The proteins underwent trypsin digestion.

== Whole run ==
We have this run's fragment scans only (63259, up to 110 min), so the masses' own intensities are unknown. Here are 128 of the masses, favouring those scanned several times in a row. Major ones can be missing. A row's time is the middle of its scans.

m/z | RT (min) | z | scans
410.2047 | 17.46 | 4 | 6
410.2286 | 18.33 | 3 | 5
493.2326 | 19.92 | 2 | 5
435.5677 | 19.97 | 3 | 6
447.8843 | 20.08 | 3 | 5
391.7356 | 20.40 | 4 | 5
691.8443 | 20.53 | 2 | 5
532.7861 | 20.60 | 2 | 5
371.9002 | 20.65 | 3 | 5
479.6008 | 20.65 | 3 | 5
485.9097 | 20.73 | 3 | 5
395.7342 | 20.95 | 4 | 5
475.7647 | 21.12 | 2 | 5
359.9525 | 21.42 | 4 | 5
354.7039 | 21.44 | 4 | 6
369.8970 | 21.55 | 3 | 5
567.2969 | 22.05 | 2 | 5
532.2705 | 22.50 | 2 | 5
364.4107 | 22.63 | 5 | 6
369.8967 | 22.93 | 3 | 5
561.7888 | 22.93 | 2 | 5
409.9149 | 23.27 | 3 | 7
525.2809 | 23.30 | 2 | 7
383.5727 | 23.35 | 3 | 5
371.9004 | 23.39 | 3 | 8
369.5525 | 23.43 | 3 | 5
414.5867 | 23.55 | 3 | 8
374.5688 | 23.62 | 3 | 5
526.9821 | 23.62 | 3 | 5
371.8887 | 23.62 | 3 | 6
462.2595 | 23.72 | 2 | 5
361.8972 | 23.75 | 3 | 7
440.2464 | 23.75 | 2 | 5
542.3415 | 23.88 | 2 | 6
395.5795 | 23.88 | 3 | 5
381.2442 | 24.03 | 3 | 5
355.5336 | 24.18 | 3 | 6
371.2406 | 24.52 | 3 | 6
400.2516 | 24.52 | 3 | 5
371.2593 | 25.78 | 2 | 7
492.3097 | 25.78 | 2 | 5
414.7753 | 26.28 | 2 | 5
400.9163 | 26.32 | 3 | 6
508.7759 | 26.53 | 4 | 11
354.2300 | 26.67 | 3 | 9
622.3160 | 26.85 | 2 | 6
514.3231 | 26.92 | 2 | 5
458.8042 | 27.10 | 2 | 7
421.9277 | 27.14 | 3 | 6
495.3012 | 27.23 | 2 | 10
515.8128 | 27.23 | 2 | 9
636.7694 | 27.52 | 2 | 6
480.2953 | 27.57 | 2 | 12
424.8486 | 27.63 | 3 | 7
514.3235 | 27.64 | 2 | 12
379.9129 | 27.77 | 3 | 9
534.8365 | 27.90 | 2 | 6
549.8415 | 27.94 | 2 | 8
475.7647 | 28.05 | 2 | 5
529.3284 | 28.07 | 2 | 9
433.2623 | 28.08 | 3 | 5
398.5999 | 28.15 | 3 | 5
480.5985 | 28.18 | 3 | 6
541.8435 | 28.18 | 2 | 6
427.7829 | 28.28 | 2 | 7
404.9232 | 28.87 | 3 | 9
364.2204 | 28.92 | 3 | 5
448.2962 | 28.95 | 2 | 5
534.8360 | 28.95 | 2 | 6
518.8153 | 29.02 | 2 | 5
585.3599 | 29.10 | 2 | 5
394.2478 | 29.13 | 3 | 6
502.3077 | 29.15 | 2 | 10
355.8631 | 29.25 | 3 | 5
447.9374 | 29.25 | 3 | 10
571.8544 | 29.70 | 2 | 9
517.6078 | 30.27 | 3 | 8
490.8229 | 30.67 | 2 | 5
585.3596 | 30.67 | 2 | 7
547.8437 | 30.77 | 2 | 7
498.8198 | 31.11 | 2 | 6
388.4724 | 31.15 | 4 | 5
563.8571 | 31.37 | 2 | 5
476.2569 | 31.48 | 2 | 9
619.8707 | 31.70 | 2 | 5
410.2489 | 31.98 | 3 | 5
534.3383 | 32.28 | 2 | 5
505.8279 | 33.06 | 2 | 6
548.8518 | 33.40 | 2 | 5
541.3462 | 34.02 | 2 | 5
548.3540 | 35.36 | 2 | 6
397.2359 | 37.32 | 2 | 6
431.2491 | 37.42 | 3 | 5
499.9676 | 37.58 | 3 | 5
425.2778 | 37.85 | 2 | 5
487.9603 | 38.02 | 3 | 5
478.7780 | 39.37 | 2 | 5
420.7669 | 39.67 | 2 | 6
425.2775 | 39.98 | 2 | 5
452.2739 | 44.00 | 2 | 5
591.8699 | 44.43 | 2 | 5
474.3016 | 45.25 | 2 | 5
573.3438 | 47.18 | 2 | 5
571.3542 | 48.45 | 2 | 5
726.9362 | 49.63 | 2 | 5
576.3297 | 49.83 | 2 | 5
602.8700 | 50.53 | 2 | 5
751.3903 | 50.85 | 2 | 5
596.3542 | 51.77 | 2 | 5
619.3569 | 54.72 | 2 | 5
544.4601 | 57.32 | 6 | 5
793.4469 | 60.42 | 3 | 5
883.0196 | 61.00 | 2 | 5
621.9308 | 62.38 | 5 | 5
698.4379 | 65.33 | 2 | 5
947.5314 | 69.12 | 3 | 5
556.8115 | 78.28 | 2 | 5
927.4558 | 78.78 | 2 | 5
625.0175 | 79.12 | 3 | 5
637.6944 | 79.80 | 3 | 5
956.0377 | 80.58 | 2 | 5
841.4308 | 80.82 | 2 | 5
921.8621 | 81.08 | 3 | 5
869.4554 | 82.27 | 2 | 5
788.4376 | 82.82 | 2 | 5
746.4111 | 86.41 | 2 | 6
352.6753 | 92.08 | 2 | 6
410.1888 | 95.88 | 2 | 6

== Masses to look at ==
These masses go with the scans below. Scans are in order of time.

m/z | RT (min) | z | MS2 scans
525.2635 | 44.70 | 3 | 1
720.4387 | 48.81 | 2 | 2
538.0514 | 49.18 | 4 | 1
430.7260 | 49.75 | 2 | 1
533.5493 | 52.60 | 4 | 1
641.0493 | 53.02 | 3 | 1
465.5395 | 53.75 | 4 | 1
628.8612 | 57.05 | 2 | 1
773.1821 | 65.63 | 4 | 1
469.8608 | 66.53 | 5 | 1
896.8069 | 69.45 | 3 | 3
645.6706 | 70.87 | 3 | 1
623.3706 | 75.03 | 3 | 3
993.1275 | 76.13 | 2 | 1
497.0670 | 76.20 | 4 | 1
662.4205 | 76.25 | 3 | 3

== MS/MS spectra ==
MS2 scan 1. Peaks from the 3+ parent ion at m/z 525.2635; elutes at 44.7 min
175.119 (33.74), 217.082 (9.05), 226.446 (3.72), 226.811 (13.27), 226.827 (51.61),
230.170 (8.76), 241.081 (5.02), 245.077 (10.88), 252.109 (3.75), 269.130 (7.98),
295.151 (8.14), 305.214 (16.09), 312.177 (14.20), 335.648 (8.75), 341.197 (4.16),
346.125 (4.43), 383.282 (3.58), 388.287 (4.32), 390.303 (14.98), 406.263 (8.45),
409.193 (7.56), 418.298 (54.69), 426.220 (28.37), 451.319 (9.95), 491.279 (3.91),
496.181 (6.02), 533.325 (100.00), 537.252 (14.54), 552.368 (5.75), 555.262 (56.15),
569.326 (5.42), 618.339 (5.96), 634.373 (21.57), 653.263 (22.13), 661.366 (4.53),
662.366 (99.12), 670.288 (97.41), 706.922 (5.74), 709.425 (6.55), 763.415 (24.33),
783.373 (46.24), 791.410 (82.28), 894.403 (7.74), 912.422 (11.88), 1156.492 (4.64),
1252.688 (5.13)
Top hit: [+304.2071]-IDEELDENHR - near certain
Interpreted peaks: y1 = 175.119 | internal DE-CO = 217.082 | internal DE = 245.077 | internal NH = 252.109 | y4-H2O^2+ = 269.130 | y2-NH3 = 295.151 | tag ion = 305.214 | y2 = 312.177 | y5^2+ = 335.648 | a1 = 390.303 | y3-NH3 = 409.193 | b1 = 418.298 | y3 = 426.220 | internal DENH = 496.181 | b2 = 533.325 | y4-H2O = 537.252 | y4 = 555.262 | a3 = 634.373 | y5-NH3 = 653.263 | b3 = 662.366 | y5 = 670.288 | a4 = 763.415 | y6 = 783.373 | b4 = 791.410 | y7-H2O = 894.403 | y7 = 912.422 | y9 = 1156.492

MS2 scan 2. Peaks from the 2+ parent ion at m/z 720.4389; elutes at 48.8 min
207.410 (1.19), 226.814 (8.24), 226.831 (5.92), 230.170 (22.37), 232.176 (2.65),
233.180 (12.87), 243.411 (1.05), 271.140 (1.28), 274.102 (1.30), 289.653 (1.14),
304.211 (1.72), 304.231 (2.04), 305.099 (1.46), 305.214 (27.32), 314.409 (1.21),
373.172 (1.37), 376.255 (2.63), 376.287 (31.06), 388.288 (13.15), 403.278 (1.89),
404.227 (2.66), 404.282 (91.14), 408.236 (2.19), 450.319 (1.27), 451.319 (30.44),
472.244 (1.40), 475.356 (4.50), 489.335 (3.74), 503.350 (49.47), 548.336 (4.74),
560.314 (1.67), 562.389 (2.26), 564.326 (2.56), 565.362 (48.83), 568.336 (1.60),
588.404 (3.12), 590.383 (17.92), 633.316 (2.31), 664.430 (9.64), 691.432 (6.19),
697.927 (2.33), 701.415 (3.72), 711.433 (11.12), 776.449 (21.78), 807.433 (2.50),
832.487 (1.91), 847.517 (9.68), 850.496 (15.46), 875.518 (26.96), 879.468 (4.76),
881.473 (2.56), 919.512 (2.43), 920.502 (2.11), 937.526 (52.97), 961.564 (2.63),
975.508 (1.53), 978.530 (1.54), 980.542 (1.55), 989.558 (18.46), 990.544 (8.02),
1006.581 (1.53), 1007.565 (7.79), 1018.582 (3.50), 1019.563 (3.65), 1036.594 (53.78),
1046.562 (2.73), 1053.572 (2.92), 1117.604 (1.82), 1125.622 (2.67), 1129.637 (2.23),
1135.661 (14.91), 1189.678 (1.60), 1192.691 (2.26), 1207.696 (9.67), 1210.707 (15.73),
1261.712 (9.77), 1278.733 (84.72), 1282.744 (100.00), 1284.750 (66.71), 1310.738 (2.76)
Top hit: [+304.2071]-VVSEGVNK[+304.2071] - near certain
Interpreted peaks: internal GVN = 271.140 | internal SEG = 274.102 | tag ion = 305.214 | internal VSEG = 373.172 | a1 = 376.287 | b1 = 404.282 | y1 = 451.319 | a2 = 475.356 | b2 = 503.350 | y2-NH3 = 548.336 | a3 = 562.389 | y2 = 565.362 | b3 = 590.383 | y3 = 664.430 | b4-H2O = 701.415 | precursor-H2O^2+ = 711.433 | b5 = 776.449 | y5-H2O = 832.487 | a6 = 847.517 | y5 = 850.496 | b6 = 875.518 | y6-H2O = 919.512 | y6-NH3 = 920.502 | y6 = 937.526 | a7 = 961.564 | b7 = 989.558 | y7-H2O = 1018.582 | y7-NH3 = 1019.563 | y7 = 1036.594

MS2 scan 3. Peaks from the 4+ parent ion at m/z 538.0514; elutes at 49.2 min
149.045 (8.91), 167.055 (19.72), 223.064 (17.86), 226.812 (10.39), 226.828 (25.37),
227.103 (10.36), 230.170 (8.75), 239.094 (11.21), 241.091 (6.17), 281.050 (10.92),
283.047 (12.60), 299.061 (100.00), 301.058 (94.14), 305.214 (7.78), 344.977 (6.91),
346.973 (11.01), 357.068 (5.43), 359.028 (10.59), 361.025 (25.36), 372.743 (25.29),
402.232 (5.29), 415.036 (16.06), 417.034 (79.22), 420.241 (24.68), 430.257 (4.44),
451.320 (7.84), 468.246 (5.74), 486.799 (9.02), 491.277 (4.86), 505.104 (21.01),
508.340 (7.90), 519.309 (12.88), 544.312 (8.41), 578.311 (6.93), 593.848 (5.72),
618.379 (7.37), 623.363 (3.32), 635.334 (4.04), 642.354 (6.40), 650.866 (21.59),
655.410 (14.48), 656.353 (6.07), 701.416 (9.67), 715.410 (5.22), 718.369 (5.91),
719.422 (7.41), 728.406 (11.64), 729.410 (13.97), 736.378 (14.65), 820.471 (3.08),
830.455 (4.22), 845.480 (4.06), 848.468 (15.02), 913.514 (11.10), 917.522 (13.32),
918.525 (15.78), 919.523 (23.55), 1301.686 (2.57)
Top hit: [+304.2071]-DASGTINVDIDHK[+304.2071]R - near certain
Interpreted peaks: tag ion = 305.214 | y3^2+ = 372.743 | b1 = 420.241 | y4^2+ = 430.257 | y5^2+ = 486.799 | b2 = 491.277 | y6^2+ = 544.312 | b3 = 578.311 | y7^2+ = 593.848 | b4 = 635.334 | y8-NH3^2+ = 642.354 | y8^2+ = 650.866 | b5-H2O = 718.369 | b5 = 736.378

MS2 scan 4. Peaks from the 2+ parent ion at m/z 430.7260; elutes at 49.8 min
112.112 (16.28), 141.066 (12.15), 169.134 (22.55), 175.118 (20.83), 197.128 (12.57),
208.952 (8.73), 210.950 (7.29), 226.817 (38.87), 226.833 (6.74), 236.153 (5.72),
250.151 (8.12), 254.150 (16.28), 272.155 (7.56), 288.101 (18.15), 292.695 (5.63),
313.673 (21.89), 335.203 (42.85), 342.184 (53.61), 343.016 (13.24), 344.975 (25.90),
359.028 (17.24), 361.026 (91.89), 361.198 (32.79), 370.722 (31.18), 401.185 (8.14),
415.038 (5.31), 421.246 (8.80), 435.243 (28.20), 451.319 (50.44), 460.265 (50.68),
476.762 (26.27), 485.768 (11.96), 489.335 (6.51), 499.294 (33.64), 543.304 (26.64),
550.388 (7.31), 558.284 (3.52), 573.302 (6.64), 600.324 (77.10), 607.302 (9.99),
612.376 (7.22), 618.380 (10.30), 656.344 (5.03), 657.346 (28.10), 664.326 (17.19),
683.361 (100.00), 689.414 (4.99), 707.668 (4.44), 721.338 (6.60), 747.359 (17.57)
Top hit: no peptide assigned

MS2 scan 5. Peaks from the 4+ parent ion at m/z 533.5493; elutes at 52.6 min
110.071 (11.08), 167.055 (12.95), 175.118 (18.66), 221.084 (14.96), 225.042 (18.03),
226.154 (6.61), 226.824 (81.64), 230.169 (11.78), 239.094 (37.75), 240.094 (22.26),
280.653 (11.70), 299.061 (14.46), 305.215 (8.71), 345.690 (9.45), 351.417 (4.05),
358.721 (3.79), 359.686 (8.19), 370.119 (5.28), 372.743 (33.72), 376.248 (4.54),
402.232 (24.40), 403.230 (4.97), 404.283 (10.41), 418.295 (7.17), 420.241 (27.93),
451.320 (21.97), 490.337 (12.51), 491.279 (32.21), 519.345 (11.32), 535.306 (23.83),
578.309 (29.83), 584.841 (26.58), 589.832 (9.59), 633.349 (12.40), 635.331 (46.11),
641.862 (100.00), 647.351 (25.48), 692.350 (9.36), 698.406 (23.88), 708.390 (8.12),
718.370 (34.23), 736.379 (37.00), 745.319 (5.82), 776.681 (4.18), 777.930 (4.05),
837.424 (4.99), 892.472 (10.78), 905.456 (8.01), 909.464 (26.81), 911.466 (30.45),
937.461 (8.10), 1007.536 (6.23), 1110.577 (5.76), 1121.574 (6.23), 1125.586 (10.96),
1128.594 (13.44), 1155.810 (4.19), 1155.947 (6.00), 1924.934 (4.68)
Top hit: [+304.2071]-DASGTINVD[-18.0106]IDHK[+304.2071]R - toss-up or [+304.2071]-DASGTINVDID[-18.0106]HK[+304.2071]R - toss-up
Interpreted peaks for the first candidate: immonium H = 110.071 | y1 = 175.118 | tag ion = 305.215 | y3^2+ = 372.743 | b1 = 420.241 | b2 = 491.279 | y6^2+ = 535.306 | b3 = 578.309 | y7^2+ = 584.841 | y8-NH3^2+ = 633.349 | b4 = 635.331 | y8^2+ = 641.862 | y9^2+ = 698.406 | b5-H2O = 718.370 | b5 = 736.379

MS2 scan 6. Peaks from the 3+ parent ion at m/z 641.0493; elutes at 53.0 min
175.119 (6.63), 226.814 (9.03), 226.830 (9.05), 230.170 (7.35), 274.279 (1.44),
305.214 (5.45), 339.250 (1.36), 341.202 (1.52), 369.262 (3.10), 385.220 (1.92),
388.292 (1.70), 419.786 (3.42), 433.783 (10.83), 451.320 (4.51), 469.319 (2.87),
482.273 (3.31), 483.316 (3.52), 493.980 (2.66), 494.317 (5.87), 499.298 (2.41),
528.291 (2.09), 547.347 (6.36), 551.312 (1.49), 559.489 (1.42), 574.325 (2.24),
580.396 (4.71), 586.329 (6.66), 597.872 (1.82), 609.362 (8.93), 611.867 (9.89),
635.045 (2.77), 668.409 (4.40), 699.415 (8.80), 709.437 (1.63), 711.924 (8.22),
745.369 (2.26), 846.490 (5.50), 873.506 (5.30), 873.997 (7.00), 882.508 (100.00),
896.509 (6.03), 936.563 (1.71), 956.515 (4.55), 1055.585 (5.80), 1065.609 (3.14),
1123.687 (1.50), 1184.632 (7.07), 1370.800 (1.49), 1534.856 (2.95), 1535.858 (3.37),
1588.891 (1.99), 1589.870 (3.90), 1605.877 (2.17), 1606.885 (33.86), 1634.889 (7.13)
Top hit: [+304.2071]-K[+304.2071]EVQEISPNLR - near certain
Interpreted peaks: y1 = 175.119 | tag ion = 305.214 | y6-H2O^2+ = 341.202 | b1^2+ = 369.262 | y3-NH3 = 385.220 | b2^2+ = 433.783 | y4-NH3 = 482.273 | b3^2+ = 483.316 | y4 = 499.298 | y9^2+ = 528.291 | b4^2+ = 547.347 | y5 = 586.329 | b5^2+ = 611.867 | precursor-H2O^3+ = 635.045 | b6^2+ = 668.409 | y6 = 699.415 | b7^2+ = 711.924 | y8 = 956.515 | y9 = 1055.585 | y10 = 1184.632

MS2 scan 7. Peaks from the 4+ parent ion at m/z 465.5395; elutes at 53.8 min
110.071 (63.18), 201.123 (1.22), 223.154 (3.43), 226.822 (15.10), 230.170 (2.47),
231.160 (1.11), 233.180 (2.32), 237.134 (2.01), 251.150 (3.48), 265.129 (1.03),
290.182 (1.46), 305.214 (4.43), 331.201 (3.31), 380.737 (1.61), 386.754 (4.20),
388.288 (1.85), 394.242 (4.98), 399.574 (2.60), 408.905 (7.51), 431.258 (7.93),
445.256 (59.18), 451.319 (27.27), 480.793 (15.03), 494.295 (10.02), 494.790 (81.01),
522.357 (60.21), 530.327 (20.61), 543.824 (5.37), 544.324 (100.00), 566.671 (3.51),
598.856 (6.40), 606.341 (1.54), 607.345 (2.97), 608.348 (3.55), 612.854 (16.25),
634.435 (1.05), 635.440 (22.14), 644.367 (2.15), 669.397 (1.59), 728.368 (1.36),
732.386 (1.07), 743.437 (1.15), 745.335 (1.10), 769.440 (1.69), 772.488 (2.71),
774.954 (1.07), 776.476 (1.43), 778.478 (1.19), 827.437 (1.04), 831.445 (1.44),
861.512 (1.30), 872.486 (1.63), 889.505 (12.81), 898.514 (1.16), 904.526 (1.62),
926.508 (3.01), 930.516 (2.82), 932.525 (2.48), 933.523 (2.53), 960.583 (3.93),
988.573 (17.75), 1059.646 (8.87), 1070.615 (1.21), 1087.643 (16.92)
Top hit: [+304.2071]-RAEVEVVHLAK[+304.2071] - near certain
Interpreted peaks: immonium H = 110.071 | internal HL-CO = 223.154 | b1^2+ = 231.160 | internal VH = 237.134 | internal HL = 251.150 | tag ion = 305.214 | b3^2+ = 331.201 | b4^2+ = 380.737 | y4^2+ = 386.754 | b8^3+ = 408.905 | b5^2+ = 445.256 | y1 = 451.319 | b6^2+ = 494.790 | y2 = 522.357 | b7^2+ = 544.324 | b8^2+ = 612.854 | y3 = 635.440 | b3-NH3 = 644.367 | b9^2+ = 669.397 | b4-NH3 = 743.437 | a5 = 861.512 | b5-NH3 = 872.486 | b5 = 889.505 | a6 = 960.583 | b6 = 988.573 | a7 = 1059.646 | b7-NH3 = 1070.615 | b7 = 1087.643

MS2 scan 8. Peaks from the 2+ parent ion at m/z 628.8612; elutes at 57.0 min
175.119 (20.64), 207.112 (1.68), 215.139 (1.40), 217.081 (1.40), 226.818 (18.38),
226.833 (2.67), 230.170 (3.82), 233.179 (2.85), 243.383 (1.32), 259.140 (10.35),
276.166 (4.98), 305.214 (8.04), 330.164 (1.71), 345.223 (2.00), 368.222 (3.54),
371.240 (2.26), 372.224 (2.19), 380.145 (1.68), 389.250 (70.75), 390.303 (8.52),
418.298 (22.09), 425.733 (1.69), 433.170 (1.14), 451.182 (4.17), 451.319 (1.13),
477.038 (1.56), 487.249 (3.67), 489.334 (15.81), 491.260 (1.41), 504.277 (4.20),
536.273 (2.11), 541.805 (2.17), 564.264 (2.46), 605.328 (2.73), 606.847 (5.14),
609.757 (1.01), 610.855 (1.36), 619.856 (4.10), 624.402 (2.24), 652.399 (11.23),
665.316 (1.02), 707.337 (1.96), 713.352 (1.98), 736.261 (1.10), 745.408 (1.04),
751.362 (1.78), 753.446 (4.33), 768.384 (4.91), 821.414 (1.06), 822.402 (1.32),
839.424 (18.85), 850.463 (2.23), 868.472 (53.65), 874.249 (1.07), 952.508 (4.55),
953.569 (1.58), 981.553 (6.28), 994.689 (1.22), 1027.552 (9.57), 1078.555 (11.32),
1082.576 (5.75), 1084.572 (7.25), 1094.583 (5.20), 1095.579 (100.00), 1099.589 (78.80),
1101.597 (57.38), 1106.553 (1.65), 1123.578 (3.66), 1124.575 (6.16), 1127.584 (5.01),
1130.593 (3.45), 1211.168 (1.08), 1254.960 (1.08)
Top hit: [+304.2071]-IAYTDITR - near certain
Interpreted peaks: y1 = 175.119 | internal IT = 215.139 | internal TD = 217.081 | y2-NH3 = 259.140 | y2 = 276.166 | tag ion = 305.214 | internal TDI = 330.164 | y3-H2O = 371.240 | y3-NH3 = 372.224 | internal YTD = 380.145 | y3 = 389.250 | a1 = 390.303 | b1 = 418.298 | internal AYTD = 451.182 | y4-NH3 = 487.249 | b2 = 489.334 | y4 = 504.277 | y5 = 605.328 | precursor-H2O^2+ = 619.856 | a3 = 624.402 | b3 = 652.399 | y6-NH3 = 751.362 | b4 = 753.446 | y6 = 768.384 | y7-H2O = 821.414 | y7-NH3 = 822.402 | y7 = 839.424 | b5-H2O = 850.463 | b5 = 868.472 | b6 = 981.553

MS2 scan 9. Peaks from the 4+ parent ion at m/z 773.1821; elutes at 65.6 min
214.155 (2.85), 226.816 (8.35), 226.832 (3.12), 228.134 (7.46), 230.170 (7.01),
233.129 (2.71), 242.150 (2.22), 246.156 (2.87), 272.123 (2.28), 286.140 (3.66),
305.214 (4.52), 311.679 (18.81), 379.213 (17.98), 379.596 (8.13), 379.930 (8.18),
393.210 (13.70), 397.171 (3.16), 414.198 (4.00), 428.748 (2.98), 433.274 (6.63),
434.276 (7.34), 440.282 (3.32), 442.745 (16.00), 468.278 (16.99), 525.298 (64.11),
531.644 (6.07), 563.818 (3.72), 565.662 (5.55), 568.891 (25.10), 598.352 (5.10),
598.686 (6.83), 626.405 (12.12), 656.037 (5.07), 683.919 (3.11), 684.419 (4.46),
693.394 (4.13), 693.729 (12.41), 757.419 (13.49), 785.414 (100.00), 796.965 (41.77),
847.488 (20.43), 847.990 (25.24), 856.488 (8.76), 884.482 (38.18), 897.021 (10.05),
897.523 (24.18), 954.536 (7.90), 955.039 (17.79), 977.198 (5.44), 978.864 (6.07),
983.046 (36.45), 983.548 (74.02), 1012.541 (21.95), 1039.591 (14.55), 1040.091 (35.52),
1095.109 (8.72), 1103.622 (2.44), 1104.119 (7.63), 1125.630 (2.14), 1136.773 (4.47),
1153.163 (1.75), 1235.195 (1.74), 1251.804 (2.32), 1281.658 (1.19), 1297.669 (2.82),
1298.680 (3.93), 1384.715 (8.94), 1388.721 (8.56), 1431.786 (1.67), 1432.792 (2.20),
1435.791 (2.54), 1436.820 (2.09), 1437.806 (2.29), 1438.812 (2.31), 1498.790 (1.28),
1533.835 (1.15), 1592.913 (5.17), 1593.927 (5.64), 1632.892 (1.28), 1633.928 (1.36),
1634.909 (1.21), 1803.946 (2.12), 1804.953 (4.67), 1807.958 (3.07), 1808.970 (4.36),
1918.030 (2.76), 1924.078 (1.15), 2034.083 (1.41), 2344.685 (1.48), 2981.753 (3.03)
Top hit: [+304.2071]-YGPYVQLGDVTPEDDK[+304.2071]PK[+304.2071]R - near certain
Interpreted peaks: internal QL-CO = 214.155 | internal VQ = 228.134 | internal QL = 242.150 | internal GDV = 272.123 | internal LGD = 286.140 | tag ion = 305.214 | y4^3+ = 379.596 | y4^3+ 13C = 379.930 | internal QLGD = 414.198 | a1 = 440.282 | b1 = 468.278 | b2 = 525.298 | y8^3+ = 531.644 | y4^2+ = 568.891 | y10^3+ = 598.352 | y10^3+ 13C = 598.686 | y5^2+ = 626.405 | y6^2+ = 683.919 | y6^2+ 13C = 684.419 | y13^3+ = 693.394 | a4 = 757.419 | b4 = 785.414 | y8^2+ = 796.965 | y9^2+ = 847.488 | y9^2+ 13C = 847.990 | a5 = 856.488 | b5 = 884.482 | y10^2+ = 897.021 | y11^2+ = 954.536 | y11^2+ 13C = 955.039 | y12^2+ = 983.046 | y12^2+ 13C = 983.548 | b6 = 1012.541 | y13^2+ = 1039.591 | y13^2+ 13C = 1040.091 | y14-NH3^2+ = 1095.109 | y14^2+ = 1103.622 | b7 = 1125.630 | y4 = 1136.773 | y15^2+ = 1153.163 | y5 = 1251.804 | b9 = 1297.669 | b9 13C = 1298.680 | y8 = 1592.913 | y8 13C = 1593.927

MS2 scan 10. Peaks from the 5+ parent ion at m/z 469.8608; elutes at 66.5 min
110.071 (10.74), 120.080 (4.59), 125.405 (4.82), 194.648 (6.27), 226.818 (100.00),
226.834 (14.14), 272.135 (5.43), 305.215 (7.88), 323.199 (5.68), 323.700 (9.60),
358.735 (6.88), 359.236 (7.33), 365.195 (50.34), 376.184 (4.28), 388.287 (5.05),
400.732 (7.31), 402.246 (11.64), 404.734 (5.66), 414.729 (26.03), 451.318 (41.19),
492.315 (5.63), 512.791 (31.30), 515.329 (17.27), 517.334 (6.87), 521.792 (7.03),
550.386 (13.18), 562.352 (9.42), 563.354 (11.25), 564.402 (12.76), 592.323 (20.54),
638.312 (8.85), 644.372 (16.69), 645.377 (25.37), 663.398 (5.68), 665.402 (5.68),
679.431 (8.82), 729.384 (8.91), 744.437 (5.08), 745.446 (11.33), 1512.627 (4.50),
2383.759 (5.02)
Top hit: [+304.2071]-SAEHVLTMLNEHEVK[+304.2071] - near certain
Interpreted peaks: immonium H = 110.071 | tag ion = 305.215 | b4^2+ = 365.195 | b5^2+ = 414.729 | y1 = 451.318 | b7-H2O^2+ = 512.791 | b7^2+ = 521.792 | y2 = 550.386 | b3 = 592.323 | y3 = 679.431 | b4 = 729.384

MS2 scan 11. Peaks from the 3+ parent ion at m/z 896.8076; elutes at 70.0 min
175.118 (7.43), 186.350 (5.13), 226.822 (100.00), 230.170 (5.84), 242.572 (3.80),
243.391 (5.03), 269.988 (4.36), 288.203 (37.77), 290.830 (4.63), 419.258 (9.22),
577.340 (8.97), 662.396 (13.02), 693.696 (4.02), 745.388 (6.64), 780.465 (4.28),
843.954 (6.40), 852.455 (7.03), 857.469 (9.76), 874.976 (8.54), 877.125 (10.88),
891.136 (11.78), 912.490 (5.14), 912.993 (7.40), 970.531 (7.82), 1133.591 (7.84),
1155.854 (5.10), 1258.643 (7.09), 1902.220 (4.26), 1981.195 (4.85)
Top hit: no reliable match

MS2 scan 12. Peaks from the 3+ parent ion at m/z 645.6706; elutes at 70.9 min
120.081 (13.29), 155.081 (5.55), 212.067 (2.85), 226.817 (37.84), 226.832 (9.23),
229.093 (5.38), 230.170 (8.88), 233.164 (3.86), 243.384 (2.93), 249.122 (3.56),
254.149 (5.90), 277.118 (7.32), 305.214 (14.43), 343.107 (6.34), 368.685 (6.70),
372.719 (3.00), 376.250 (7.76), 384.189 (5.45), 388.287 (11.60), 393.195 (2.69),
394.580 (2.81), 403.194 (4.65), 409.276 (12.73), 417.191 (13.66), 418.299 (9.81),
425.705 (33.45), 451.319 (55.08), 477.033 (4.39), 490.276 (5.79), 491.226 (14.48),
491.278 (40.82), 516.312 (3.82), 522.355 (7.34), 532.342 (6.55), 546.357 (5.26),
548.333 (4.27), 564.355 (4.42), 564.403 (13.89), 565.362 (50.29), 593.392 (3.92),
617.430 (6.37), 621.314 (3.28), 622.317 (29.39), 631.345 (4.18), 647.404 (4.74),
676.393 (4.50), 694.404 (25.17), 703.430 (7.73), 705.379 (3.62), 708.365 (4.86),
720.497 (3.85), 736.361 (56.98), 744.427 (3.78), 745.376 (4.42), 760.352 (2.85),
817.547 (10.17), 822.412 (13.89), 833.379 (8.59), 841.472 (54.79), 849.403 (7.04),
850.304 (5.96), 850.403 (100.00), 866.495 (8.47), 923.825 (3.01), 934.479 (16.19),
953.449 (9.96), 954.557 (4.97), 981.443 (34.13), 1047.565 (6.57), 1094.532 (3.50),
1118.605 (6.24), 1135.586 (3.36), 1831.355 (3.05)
Top hit: [+304.2071]-ADMNNMIFENK[+304.2071] - near certain
Interpreted peaks: immonium F = 120.081 | internal NN = 229.093 | internal FE-CO = 249.122 | internal FE = 277.118 | tag ion = 305.214 | b1 = 376.250 | y1 = 451.319 | b2 = 491.278 | y2-NH3 = 548.333 | y2 = 565.362 | b3 = 622.317 | y3-H2O = 676.393 | y3 = 694.404 | a4 = 708.365 | b4 = 736.361 | a5 = 822.412 | b5-NH3 = 833.379 | y4 = 841.472 | b5 = 850.403 | a6 = 953.449 | y5 = 954.557 | b6 = 981.443 | b7 = 1094.532

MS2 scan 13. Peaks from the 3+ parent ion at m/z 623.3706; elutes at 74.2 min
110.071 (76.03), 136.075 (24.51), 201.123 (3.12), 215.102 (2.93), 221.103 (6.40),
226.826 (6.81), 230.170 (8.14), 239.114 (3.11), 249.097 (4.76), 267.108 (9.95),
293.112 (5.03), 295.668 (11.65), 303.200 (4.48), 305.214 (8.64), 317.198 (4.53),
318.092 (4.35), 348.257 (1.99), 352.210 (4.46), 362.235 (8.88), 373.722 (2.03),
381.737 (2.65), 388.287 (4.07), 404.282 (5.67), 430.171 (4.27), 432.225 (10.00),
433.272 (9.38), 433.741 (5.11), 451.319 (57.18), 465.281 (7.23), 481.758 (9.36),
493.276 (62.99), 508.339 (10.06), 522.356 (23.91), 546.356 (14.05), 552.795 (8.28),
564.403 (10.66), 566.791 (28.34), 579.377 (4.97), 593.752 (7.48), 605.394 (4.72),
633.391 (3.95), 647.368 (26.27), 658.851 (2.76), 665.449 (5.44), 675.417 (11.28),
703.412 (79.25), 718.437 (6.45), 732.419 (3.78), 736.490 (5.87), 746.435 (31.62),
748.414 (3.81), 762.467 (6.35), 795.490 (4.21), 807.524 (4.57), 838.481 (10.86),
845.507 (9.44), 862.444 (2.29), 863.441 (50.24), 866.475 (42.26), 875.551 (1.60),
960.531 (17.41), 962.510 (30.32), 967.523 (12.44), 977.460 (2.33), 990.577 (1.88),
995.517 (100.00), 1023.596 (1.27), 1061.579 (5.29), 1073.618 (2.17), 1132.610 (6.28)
Top hit: [+304.2071]-QISDDVVALTAK[+304.2071] - near certain
Interpreted peaks: y3-H2O^2+ = 303.200 | tag ion = 305.214 | internal SDD = 318.092 | b1 = 433.272 | y1 = 451.319 | y2 = 522.356 | b2 = 546.356 | a3 = 605.394 | b3 = 633.391 | y4 = 736.490 | b4 = 748.414 | y5 = 807.524 | b5 = 863.441 | b6 = 962.510 | b7 = 1061.579 | b8 = 1132.610

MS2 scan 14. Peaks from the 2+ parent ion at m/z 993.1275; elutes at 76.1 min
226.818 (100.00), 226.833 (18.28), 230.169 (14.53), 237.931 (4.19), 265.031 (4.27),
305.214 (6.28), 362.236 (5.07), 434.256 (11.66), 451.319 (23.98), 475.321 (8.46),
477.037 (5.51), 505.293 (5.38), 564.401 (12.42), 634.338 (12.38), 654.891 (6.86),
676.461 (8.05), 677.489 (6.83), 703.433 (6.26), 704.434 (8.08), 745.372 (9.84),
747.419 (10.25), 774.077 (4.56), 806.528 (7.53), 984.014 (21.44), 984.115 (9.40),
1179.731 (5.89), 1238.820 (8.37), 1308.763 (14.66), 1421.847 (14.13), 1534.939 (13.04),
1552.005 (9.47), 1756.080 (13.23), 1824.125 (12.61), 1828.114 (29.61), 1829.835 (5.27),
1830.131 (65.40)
Top hit: [+304.2071]-EAEIK[+304.2071]ELLK[+304.2071] - near certain
Interpreted peaks: tag ion = 305.214 | b1 = 434.256 | y1 = 451.319 | b2 = 505.293 | y2 = 564.401 | b3 = 634.338 | b6^2+ = 654.891 | y6^2+ = 676.461 | y3 = 677.489 | b4 = 747.419 | y4 = 806.528 | precursor-H2O^2+ = 984.115 | b5 = 1179.731 | y5 = 1238.820 | b6 = 1308.763 | b7 = 1421.847 | b8 = 1534.939 | y8 = 1552.005

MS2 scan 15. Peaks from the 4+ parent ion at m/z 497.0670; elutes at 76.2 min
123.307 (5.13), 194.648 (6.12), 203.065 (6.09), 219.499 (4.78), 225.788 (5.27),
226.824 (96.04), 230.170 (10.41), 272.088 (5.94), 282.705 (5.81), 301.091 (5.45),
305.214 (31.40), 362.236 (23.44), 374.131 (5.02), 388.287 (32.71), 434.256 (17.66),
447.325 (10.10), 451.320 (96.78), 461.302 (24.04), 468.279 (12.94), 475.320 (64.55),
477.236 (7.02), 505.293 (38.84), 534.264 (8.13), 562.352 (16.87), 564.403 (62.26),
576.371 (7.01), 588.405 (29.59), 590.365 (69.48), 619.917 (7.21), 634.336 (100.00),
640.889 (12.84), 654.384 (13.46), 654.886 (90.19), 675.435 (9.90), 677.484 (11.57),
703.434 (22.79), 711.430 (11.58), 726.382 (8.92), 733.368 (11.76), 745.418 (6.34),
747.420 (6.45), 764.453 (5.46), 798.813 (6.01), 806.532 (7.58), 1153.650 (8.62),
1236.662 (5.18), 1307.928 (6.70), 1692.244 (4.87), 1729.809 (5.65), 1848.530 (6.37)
The same neutral mass as scan 14, in a different charge state and at about the same time. Recurring here: scan 14's b2, b3, b4, b6^2+, y1, y2, y3 and y4.
Top hit: [+304.2071]-EAEIK[+304.2071]ELLK[+304.2071] - near certain
Interpreted peaks: y2^2+ = 282.705 | tag ion = 305.214 | b1 = 434.256 | y1 = 451.320 | b2 = 505.293 | internal K[+304.2071]E = 562.352 | y2 = 564.403 | b5^2+ = 590.365 | y5^2+ = 619.917 | b3 = 634.336 | b6^2+ = 654.886 | internal EIK[+304.2071] = 675.435 | y3 = 677.484 | b7^2+ = 711.430 | b4 = 747.420 | y4 = 806.532

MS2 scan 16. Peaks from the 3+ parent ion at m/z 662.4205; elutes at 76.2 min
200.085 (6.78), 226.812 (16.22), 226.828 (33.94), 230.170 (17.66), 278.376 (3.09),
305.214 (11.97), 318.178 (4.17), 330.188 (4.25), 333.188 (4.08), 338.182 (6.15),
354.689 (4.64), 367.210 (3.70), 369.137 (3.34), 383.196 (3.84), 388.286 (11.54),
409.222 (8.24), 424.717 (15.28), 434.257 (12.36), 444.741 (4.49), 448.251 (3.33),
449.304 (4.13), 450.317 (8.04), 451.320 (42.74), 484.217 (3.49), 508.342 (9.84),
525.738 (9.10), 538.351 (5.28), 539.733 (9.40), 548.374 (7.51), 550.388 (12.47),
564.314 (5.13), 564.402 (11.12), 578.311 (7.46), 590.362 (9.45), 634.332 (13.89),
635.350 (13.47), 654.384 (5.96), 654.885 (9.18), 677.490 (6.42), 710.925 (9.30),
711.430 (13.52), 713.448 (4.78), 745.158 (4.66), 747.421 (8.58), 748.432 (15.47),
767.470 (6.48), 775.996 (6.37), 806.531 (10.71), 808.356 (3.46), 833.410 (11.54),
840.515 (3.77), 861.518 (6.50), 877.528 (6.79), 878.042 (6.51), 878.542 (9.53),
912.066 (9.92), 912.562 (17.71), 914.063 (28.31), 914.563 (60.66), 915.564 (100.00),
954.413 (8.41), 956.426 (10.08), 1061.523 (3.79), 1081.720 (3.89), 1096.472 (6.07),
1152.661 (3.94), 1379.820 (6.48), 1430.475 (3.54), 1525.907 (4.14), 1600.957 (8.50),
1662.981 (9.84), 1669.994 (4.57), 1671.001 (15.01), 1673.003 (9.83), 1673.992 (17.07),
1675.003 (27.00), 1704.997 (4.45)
Same neutral mass as scan 15, in a different charge state and at about the same time. Shared peaks include that scan's b4, b5^2+, b6^2+, b7^2+, y1, y2, y3 and y4.
Top hit: [+304.2071]-EAEIK[+304.2071]ELLK[+304.2071] - near certain
Interpreted peaks: tag ion = 305.214 | b1 = 434.257 | y1 = 451.320 | y2 = 564.402 | b5^2+ = 590.362 | b3 = 634.332 | b6^2+ = 654.885 | y3 = 677.490 | b7^2+ = 711.430 | b4 = 747.421 | y4 = 806.531

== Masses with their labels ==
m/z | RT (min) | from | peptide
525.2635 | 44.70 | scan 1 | [+304.2071]-IDEELDENHR
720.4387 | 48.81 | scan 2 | [+304.2071]-VVSEGVNK[+304.2071]
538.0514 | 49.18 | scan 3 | [+304.2071]-DASGTINVDIDHK[+304.2071]R
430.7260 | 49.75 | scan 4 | unknown
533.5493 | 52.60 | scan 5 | [+304.2071]-DASGTINVD[-18.0106]IDHK[+304.2071]R (site uncertain)
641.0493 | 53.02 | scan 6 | [+304.2071]-K[+304.2071]EVQEISPNLR
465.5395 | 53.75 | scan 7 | [+304.2071]-RAEVEVVHLAK[+304.2071]
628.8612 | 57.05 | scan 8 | [+304.2071]-IAYTDITR
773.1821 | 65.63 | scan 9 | [+304.2071]-YGPYVQLGDVTPEDDK[+304.2071]PK[+304.2071]R
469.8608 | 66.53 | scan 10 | [+304.2071]-SAEHVLTMLNEHEVK[+304.2071]
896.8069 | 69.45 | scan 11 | unknown
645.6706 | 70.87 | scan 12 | [+304.2071]-ADMNNMIFENK[+304.2071]
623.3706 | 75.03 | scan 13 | [+304.2071]-QISDDVVALTAK[+304.2071]
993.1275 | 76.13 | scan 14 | [+304.2071]-EAEIK[+304.2071]ELLK[+304.2071]
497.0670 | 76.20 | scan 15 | [+304.2071]-EAEIK[+304.2071]ELLK[+304.2071]
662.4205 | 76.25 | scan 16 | [+304.2071]-EAEIK[+304.2071]ELLK[+304.2071]